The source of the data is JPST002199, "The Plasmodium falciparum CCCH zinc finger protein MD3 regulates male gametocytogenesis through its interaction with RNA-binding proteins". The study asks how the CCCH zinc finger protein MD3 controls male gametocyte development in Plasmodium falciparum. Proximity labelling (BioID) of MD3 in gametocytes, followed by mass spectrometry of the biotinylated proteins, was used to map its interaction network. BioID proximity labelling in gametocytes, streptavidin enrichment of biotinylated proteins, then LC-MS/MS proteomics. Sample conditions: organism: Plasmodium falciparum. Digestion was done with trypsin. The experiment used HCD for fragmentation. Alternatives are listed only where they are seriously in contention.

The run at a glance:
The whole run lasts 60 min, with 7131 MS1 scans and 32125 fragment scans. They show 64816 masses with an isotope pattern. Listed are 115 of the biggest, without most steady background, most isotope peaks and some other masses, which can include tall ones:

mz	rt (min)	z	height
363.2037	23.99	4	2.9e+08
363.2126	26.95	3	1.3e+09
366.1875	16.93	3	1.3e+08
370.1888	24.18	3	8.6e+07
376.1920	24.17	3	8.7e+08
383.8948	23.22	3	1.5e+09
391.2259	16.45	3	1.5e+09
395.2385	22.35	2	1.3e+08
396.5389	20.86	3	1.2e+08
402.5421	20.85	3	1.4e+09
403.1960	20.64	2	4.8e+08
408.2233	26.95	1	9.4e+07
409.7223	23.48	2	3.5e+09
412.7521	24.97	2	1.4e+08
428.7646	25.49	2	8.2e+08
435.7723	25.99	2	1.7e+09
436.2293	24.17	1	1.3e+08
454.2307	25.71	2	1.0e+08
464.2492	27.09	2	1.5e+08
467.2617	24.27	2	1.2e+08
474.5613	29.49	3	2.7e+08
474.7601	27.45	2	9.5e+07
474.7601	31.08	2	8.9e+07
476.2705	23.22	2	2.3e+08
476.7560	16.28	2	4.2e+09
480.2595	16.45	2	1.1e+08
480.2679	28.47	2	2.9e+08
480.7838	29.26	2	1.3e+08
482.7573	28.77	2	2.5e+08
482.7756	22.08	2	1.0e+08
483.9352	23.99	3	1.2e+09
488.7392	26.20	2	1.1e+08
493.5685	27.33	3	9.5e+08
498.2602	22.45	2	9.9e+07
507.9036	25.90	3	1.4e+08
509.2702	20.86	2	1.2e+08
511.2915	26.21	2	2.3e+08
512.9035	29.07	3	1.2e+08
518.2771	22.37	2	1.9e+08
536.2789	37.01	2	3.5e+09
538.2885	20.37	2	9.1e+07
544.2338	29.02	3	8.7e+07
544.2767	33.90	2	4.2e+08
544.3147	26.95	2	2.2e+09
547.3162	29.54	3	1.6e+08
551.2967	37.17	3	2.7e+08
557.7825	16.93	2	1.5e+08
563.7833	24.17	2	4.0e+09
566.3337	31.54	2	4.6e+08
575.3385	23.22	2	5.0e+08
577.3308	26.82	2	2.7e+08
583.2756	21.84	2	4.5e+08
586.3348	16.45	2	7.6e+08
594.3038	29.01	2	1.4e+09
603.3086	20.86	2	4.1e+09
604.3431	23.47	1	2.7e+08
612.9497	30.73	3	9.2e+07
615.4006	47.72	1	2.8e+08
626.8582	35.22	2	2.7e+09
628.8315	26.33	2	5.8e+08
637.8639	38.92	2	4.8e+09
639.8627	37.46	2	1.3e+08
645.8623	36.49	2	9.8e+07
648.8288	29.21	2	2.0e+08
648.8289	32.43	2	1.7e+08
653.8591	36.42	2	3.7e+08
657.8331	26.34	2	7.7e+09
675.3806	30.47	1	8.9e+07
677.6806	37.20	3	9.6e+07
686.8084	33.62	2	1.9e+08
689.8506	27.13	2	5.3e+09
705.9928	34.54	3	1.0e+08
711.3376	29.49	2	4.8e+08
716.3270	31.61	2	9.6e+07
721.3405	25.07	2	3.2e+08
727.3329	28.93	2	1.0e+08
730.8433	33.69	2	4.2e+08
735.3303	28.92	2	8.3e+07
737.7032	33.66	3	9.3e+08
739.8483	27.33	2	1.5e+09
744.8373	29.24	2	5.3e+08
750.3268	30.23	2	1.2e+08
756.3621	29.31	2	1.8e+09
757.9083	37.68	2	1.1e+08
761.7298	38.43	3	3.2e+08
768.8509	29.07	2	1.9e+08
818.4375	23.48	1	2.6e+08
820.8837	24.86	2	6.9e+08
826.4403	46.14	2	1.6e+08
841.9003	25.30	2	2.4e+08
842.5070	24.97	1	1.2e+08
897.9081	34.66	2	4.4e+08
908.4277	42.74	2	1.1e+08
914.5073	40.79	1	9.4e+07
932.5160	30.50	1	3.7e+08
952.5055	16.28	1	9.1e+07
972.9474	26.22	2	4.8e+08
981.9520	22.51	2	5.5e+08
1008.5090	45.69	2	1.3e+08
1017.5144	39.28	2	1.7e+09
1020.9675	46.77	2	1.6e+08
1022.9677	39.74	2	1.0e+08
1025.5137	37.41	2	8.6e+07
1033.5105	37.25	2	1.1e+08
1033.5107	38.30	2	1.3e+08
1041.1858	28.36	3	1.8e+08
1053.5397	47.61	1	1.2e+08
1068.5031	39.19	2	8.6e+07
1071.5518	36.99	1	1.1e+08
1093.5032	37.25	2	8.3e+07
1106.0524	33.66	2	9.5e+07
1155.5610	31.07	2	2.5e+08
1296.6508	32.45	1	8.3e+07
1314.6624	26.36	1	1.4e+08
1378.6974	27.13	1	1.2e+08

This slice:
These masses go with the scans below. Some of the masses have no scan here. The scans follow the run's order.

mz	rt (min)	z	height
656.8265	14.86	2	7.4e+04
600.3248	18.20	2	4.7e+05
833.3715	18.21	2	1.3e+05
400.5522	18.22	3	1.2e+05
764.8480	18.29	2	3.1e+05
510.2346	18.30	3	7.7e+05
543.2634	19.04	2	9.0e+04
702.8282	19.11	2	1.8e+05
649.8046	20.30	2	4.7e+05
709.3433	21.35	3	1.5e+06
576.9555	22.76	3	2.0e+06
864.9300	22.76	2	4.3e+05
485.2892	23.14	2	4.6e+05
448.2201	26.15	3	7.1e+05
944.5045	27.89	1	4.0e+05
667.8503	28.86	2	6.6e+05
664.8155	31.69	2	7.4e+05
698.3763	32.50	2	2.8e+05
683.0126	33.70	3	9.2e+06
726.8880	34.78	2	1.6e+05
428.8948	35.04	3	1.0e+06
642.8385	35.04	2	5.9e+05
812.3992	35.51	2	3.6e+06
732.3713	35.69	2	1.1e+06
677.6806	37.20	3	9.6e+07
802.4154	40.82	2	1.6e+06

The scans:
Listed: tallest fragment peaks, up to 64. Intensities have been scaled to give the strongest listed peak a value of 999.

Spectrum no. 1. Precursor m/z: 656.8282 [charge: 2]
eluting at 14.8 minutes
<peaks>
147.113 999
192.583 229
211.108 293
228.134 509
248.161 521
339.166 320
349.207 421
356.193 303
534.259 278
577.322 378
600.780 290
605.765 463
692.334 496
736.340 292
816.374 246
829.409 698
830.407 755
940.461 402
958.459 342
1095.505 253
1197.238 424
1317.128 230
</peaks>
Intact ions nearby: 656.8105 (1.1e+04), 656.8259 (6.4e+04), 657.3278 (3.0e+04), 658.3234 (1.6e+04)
Fragment matches: 147.11 y1, 211.11 b2-NH3, 228.13 b2, 248.16 y2, 339.17 b3-NH3, 349.21 y3, 356.19 b3, 534.26 y9-H2O++, 577.32 y5, 692.33 y6, 736.34 b6, 829.41 y7
Best hit: LNQQHDVETTK, firm, 99%

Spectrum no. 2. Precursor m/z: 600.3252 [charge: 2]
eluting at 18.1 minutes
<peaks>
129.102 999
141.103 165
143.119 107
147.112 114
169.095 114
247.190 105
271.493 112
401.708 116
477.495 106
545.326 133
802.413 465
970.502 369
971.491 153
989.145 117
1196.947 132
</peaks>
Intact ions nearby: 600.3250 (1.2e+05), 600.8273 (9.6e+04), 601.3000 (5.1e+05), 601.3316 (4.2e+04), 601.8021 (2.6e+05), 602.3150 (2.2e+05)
Fragment matches: 129.10 y1-H2O, 147.11 y1, 401.71 y7++, 545.33 y5, 802.41 y7, 970.50 y9
Best hit: KTPAPC[+57.0215]PLSTK, good, 90%

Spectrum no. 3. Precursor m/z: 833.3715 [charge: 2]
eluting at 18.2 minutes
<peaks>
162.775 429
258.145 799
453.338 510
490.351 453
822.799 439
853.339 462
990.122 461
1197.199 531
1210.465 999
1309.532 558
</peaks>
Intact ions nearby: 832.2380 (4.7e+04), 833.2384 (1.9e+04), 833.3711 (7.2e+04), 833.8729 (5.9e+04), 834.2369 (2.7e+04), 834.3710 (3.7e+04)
Fragment matches: 258.15 b3, 853.34 y7, 1210.47 y10, 1309.53 y11
Best hit: LGSVVNNEENTC[+57.0215]SDK, good, 90%

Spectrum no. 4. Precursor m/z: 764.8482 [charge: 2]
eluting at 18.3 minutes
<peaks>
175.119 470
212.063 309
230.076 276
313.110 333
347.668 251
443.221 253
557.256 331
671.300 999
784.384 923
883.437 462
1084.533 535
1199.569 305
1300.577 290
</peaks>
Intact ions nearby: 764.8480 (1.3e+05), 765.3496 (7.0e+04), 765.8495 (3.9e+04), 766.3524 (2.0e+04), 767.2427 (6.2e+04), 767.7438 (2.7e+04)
Fragment matches: 175.12 y1, 212.06 b2-H2O, 230.08 b2, 313.11 b3-H2O, 443.22 y3, 557.26 y4, 671.30 y5, 784.38 y6, 883.44 y7, 1084.53 y9
Best hit: DNTNSNVINNHMR, firm, 99%

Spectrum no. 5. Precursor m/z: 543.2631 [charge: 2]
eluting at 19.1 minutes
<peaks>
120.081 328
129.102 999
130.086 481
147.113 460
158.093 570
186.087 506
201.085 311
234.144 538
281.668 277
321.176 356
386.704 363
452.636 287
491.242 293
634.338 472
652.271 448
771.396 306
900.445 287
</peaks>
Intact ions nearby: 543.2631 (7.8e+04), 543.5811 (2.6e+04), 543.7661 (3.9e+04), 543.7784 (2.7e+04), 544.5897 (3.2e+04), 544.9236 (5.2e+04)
Fragment matches: 129.10 y1-H2O, 130.09 y1-NH3, 147.11 y1, 158.09 a2, 186.09 b2, 201.09 internal AE, 234.14 y2, 321.18 y3, 634.34 y6, 652.27 b6, 771.40 y7, 900.45 y8
Best hit: NAEHEAISSK, firm, 99%

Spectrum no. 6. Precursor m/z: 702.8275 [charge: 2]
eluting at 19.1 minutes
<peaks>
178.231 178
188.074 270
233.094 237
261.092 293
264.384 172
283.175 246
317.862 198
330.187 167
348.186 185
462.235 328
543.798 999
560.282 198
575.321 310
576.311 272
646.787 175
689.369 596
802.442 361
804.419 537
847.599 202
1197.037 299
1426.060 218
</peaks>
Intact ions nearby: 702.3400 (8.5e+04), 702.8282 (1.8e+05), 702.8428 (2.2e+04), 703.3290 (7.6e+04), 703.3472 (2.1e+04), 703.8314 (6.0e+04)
Fragment matches: 233.09 a2, 261.09 b2, 348.19 y3, 462.24 y4, 575.32 y5, 689.37 y6, 802.44 y7
Best hit: MENNNINLNSNK, firm, 99%

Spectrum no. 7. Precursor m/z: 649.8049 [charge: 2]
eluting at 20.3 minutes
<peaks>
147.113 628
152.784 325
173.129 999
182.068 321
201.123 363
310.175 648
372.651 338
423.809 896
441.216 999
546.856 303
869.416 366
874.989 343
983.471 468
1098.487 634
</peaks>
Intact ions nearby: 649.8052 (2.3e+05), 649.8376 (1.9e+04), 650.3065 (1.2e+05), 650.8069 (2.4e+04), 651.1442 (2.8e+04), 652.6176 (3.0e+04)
Fragment matches: 147.11 y1, 173.13 a2, 201.12 b2, 310.18 y2, 441.22 y3, 869.42 y7, 1098.49 y9
Best hit: VTDNNNSIMYK, firm, 99%

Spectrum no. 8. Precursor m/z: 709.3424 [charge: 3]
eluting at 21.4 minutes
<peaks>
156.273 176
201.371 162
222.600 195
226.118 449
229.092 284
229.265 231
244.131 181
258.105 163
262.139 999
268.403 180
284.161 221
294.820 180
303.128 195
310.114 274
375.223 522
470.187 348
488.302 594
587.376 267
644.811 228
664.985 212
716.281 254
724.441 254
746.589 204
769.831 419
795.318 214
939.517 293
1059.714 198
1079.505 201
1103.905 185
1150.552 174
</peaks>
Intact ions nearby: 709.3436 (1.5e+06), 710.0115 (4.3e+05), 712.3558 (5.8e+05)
Fragment matches: 229.09 internal NN, 244.13 y2-H2O, 262.14 y2, 375.22 y3, 470.19 b4-H2O, 488.30 y4, 587.38 y5, 716.28 b6, 724.44 y6, 769.83 b13++, 939.52 y8
Best hit: DDKENNLNNENTHVIIDK picked at isotope +1, good, 90%

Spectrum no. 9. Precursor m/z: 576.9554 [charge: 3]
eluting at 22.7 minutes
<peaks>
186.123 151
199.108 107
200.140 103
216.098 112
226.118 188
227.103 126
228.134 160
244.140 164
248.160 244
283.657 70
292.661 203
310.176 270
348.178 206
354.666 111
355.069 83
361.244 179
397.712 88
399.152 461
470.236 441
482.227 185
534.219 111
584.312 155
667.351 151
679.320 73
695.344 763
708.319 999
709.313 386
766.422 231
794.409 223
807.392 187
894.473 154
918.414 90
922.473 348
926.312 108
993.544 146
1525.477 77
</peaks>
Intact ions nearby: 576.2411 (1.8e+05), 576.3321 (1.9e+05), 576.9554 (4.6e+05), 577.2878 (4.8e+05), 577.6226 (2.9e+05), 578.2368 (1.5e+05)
Fragment matches: 199.11 internal PE-CO, 200.14 internal QV-CO, 226.12 internal PQ, 227.10 internal PE, 228.13 internal QV, 244.14 b2, 310.18 y2, 348.18 b6++, 354.67 y6++, 397.71 b7++, 399.15 internal PEGD, 470.24 b4, 482.23 y4, 667.35 a6, 695.34 b6, 708.32 y6, 766.42 a7, 794.41 b7, 807.39 y7, 894.47 a8, 918.41 y8-NH3, 922.47 b8
Best hit: SRPEPQVQVPEGDYK, firm, 99%

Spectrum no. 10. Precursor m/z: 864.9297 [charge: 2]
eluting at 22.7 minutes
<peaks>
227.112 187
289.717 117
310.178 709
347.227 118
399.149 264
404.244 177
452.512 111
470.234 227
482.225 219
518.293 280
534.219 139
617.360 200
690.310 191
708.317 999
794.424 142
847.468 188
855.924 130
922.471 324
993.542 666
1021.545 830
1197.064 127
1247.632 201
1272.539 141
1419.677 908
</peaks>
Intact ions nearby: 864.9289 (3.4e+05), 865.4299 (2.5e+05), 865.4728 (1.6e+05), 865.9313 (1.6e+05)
Same neutral mass as scan 9, at another charge and at about the same time. Recurring here: scan 9's b4, b7, b8, y2, y4 and y6.
Fragment matches: 227.11 b2-NH3, 310.18 y2, 399.15 internal PEGD, 470.23 b4, 482.23 y4, 690.31 y6-H2O, 708.32 y6, 794.42 b7, 855.92 parent-H2O++, 922.47 b8, 993.54 a9, 1021.55 b9, 1247.63 b11, 1419.68 b13
Best hit: SRPEPQVQVPEGDYK, good, 90%

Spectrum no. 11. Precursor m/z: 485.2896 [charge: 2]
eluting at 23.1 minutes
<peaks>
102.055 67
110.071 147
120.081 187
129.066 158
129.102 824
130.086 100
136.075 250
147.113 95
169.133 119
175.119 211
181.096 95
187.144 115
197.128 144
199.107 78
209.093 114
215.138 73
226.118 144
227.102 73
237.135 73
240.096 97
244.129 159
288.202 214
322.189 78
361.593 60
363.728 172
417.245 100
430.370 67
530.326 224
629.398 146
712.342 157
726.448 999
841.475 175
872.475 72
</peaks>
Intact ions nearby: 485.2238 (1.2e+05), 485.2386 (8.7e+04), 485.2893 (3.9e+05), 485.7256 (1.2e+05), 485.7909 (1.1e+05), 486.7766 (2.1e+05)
Fragment matches: 102.06 Imm-E, 169.13 internal PV-CO, 175.12 y1, 197.13 internal PV, 226.12 b2-H2O, 227.10 b2-NH3, 244.13 b2, 288.20 y2, 363.73 y6++, 417.25 y3, 530.33 y4, 629.40 y5, 726.45 y6, 841.48 y7
Best hit: KDPVIEIR, firm, 99%

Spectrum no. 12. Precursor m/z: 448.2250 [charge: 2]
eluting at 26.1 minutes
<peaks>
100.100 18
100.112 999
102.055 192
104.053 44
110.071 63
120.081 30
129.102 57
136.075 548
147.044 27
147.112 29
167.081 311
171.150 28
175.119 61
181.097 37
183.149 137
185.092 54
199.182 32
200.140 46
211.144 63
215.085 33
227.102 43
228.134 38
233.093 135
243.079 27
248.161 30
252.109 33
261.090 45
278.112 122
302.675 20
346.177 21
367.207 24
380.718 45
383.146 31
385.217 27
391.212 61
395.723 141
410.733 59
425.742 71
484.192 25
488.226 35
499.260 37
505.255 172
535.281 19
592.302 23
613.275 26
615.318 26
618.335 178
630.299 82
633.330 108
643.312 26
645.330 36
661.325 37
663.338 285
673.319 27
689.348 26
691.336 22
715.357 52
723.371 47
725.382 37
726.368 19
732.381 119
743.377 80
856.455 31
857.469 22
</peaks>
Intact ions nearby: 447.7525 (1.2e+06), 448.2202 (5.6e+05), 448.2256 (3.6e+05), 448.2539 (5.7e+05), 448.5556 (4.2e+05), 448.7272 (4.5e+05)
Fragment matches: 136.08 Imm-Y, 175.12 y1, 261.09 b2-NH3, 278.11 b2, 391.21 y3, 488.23 y4-NH3, 505.26 y4, 715.36 y6-NH3, 732.38 y6
Best hit: YNINICR, firm, 99%

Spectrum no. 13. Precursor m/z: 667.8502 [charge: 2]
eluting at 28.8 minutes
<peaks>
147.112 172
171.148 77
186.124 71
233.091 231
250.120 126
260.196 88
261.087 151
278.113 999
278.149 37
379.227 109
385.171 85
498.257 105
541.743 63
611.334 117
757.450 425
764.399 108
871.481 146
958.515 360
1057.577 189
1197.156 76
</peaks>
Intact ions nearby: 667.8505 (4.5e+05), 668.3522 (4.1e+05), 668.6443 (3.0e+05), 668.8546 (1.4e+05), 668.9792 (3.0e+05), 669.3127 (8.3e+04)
Fragment matches: 147.11 y1, 250.12 a2, 260.20 y2, 261.09 b2-NH3, 278.11 b2, 379.23 y7++, 385.17 internal PTGE, 498.26 internal PTGEL, 611.33 internal PTGELI, 757.45 y7, 871.48 y8, 958.52 y9, 1057.58 y10
Best hit: YNVSNPTGELIK, firm, 99%

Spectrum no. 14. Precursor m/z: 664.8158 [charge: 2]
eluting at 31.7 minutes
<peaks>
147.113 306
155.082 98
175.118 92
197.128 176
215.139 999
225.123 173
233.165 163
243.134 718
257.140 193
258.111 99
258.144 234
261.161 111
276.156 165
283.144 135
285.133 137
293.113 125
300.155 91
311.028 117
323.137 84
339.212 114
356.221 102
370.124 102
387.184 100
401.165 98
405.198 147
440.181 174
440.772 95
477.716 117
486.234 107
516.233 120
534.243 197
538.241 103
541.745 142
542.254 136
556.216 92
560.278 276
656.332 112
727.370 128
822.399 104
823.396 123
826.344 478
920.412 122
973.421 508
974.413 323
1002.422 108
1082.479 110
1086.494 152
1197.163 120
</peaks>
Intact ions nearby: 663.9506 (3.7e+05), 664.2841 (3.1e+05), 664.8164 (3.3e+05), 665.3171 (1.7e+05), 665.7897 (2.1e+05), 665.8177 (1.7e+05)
Fragment matches: 147.11 y1, 215.14 a2, 225.12 b2-H2O, 233.17 internal IF-CO, 243.13 b2, 258.14 y2-H2O, 261.16 internal IF, 276.16 y2, 293.11 internal YE, 323.14 y5-H2O++, 356.22 b3, 387.18 y3-H2O, 405.20 y3, 440.18 internal FYE, 516.23 y4-H2O, 534.24 y4, 826.34 y6, 973.42 y7, 1086.49 y8
Best hit: ELIFYEEEEK, firm, 99%

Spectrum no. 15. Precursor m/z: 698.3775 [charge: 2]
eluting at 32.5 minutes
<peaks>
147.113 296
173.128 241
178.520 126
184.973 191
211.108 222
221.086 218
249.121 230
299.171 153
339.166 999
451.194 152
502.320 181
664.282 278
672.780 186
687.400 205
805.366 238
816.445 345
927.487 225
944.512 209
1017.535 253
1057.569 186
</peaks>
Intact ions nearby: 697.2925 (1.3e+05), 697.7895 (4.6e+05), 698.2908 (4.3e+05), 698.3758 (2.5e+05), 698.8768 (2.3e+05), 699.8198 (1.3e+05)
Fragment matches: 147.11 y1, 211.11 b2, 339.17 b3, 687.40 y7, 816.45 y8, 927.49 y9-NH3, 944.51 y9, 1057.57 y10
Best hit: [-17.0265]-QVQLQESGPSLVK, firm, 99%

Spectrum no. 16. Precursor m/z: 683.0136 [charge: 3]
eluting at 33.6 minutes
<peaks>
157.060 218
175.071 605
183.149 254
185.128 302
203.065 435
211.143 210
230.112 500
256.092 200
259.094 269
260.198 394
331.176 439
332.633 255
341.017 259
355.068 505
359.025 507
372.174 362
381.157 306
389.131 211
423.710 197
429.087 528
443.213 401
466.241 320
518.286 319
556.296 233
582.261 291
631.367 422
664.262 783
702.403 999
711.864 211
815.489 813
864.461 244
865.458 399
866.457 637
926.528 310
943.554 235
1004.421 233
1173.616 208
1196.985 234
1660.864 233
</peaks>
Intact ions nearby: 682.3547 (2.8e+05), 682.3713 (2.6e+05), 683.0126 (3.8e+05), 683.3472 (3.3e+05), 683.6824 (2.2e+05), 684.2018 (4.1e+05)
Fragment matches: 175.07 a2, 183.15 internal PL-CO, 185.13 internal LA, 203.07 b2, 211.14 internal PL, 230.11 internal TQ, 256.09 b3-H2O, 259.09 internal EE, 260.20 y2, 332.63 b6++, 381.16 b7++, 389.13 b4, 443.21 internal AIEE, 518.29 y4, 631.37 y5, 664.26 b6, 702.40 y6, 815.49 y7, 926.53 y8-NH3, 943.55 y8, 1173.62 y10
Best hit: DSADKM[+15.9949]PLETQLAIEEIK, fair, 65%; or DSADKM[+15.9949]PLETQLALEEIK, speculative, 30%

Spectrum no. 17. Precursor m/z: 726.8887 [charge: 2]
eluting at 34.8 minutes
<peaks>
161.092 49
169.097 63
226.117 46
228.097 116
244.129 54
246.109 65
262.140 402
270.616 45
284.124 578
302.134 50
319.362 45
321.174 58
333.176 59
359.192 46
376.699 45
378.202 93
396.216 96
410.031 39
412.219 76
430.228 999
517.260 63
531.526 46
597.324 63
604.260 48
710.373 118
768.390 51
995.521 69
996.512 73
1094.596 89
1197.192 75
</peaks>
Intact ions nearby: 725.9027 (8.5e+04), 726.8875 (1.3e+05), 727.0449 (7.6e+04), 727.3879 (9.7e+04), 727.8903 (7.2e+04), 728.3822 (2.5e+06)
Fragment matches: 161.09 a2, 228.10 b3-H2O, 246.11 b3, 321.17 y3, 359.19 b4, 597.32 y5, 768.39 y7, 995.52 y9
Best hit: STGLVNLNGYLSSK, good, 90%

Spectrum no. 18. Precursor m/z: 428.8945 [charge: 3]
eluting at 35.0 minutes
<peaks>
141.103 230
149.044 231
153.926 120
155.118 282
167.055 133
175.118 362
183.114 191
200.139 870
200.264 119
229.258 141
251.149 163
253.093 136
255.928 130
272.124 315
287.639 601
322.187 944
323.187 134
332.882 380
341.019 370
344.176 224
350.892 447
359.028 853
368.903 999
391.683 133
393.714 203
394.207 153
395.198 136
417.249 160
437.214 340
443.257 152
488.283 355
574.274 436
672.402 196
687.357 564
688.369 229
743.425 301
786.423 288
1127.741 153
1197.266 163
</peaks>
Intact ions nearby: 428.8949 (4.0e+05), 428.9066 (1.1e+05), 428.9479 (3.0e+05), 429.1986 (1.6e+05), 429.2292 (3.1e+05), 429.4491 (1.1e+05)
Fragment matches: 175.12 y1, 200.14 a2, 251.15 internal LH, 253.09 internal HD, 272.12 internal GDV, 287.64 y4++, 322.19 y2, 344.18 y5++, 393.71 y6++, 437.21 y3, 443.26 y7++, 574.27 y4, 687.36 y5, 786.42 y6
Best hit: NLGDVVLHDFR, firm, 99%

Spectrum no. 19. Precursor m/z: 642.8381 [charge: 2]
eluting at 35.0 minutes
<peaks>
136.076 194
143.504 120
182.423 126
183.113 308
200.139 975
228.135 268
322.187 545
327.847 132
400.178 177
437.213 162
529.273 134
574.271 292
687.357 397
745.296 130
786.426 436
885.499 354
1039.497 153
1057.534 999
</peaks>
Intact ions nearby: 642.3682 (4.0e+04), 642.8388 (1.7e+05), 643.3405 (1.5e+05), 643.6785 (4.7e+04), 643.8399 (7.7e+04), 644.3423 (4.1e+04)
The same neutral mass as scan 18, in a different charge state and at about the same time. The peaks in common include that scan's y2, y3, y4, y5 and y6.
Fragment matches: 200.14 a2, 228.14 b2, 322.19 y2, 400.18 b4, 437.21 y3, 529.27 y9++, 574.27 y4, 687.36 y5, 786.43 y6, 885.50 y7, 1057.53 y9
Best hit: NLGDVVLHDFR, firm, 99%

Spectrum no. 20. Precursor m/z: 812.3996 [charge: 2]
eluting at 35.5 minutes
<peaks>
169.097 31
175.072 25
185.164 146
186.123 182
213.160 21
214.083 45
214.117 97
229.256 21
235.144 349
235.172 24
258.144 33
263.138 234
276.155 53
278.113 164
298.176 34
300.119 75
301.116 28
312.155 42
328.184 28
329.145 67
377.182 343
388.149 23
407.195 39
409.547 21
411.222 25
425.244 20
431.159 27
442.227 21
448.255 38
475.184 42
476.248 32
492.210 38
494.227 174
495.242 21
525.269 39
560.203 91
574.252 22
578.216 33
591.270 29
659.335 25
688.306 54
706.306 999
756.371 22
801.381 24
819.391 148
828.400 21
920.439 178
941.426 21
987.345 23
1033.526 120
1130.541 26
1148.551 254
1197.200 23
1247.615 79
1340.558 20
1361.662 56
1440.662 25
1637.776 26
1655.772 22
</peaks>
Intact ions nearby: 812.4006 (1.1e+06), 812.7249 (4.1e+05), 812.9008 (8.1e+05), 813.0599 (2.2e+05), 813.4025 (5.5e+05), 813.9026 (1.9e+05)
Fragment matches: 186.12 internal NV-CO, 214.12 internal NV, 235.14 a2, 258.14 y2-H2O, 263.14 b2, 276.16 y2, 278.11 internal YN, 300.12 internal PDS, 328.18 internal VDL, 329.15 internal NVD, 377.18 b3, 407.20 y3, 431.16 internal PDSM, 442.23 internal NVDL, 448.26 a4, 476.25 b4, 492.21 internal YNVD, 494.23 y4, 560.20 internal PDSME, 574.25 b5-NH3, 706.31 y6, 801.38 y7-H2O, 819.39 y7, 920.44 y8, 1033.53 y9, 1130.54 y10-H2O, 1148.55 y10, 1247.62 y11, 1361.66 y12
Best hit: VYNVDLTIPDSMEK, firm, 99%

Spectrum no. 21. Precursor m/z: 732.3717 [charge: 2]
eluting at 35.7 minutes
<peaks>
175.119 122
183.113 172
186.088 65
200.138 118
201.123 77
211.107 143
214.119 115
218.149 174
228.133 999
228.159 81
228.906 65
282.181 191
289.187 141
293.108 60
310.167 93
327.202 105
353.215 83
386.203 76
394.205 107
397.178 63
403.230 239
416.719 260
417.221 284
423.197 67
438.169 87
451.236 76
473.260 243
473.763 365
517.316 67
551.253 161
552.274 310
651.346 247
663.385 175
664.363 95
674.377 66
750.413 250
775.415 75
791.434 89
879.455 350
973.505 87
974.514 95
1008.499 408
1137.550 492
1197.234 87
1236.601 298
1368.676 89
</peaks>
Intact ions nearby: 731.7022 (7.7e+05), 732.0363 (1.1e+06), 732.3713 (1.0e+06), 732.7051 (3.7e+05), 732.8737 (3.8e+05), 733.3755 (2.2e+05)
Fragment matches: 175.12 y1, 183.11 internal VT-H2O, 200.14 a2, 201.12 internal VT, 211.11 b2-NH3, 214.12 internal NV, 228.13 b2, 327.20 b3, 552.27 y4, 651.35 y5, 750.41 y6, 879.46 y7, 1008.50 y8, 1137.55 y9, 1236.60 y10
Best hit: LNVEEEVVTFER, firm, 99%

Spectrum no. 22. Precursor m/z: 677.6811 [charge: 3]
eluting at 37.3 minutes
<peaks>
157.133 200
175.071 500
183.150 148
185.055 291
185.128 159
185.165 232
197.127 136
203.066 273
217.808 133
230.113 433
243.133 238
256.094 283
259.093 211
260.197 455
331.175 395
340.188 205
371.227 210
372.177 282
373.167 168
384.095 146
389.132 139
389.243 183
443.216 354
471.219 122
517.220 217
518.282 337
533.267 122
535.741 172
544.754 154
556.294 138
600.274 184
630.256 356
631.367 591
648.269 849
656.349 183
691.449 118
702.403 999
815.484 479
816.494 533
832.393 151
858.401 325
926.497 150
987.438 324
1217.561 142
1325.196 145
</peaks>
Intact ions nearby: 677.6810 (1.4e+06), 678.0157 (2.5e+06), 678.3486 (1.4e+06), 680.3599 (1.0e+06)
Fragment matches: 157.13 internal LA-CO, 175.07 a2, 185.06 b2-H2O, 185.13 internal LA, 203.07 b2, 230.11 internal TQ, 243.13 internal LE, 256.09 b3-H2O, 259.09 internal EE, 260.20 y2, 340.19 internal PLE, 371.23 y3-H2O, 372.18 internal IEE, 373.17 b7++, 389.13 b4, 389.24 y3, 443.22 internal AIEE, 517.22 b5, 518.28 y4, 535.74 b10-H2O++, 544.75 b10++, 600.27 b11-NH3++, 630.26 b6-H2O, 631.37 y5, 648.27 b6, 702.40 y6, 815.48 y7, 858.40 b8, 987.44 b9
Best hit: DSADKMPLETQLAIEEIK, fair, 65%; or DSADKMPLETQLALEEIK, speculative, 30%

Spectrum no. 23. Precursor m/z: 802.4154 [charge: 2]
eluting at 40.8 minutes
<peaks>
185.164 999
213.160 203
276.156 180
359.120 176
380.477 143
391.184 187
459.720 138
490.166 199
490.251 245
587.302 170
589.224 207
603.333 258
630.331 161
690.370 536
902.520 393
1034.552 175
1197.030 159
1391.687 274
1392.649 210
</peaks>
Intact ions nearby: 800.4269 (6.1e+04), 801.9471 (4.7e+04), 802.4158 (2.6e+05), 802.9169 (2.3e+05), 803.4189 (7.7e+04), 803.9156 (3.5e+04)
Fragment matches: 185.16 a2, 213.16 b2, 276.16 y2, 359.12 internal DDQ, 391.18 y3, 490.25 y4, 603.33 y5, 690.37 y6, 902.52 y8, 1391.69 y12
Best hit: LVDDQMVLSLVDEK, firm, 99%

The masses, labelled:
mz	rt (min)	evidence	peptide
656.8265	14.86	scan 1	LNQQHDVETTK
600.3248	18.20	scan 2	KTPAPC[+57.0215]PLSTK
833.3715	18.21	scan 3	LGSVVNNEENTC[+57.0215]SDK
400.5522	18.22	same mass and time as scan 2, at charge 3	KTPAPC[+57.0215]PLSTK
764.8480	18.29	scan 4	DNTNSNVINNHMR
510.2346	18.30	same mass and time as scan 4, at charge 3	DNTNSNVINNHMR
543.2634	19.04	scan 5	NAEHEAISSK
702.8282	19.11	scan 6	MENNNINLNSNK
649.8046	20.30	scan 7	VTDNNNSIMYK
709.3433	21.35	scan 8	DDKENNLNNENTHVIIDK picked at isotope +1
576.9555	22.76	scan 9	SRPEPQVQVPEGDYK
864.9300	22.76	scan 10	SRPEPQVQVPEGDYK
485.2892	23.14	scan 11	KDPVIEIR
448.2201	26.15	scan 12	YNINICR
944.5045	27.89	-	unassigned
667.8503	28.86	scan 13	YNVSNPTGELIK
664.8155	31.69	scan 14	ELIFYEEEEK
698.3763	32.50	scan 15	[-17.0265]-QVQLQESGPSLVK
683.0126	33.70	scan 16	DSADKM[+15.9949]PLETQLAIEEIK (I or L uncertain)
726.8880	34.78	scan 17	STGLVNLNGYLSSK
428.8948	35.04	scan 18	NLGDVVLHDFR
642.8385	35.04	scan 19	NLGDVVLHDFR
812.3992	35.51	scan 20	VYNVDLTIPDSMEK
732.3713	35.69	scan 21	LNVEEEVVTFER
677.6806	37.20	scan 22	DSADKMPLETQLAIEEIK (I or L uncertain)
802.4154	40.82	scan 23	LVDDQMVLSLVDEK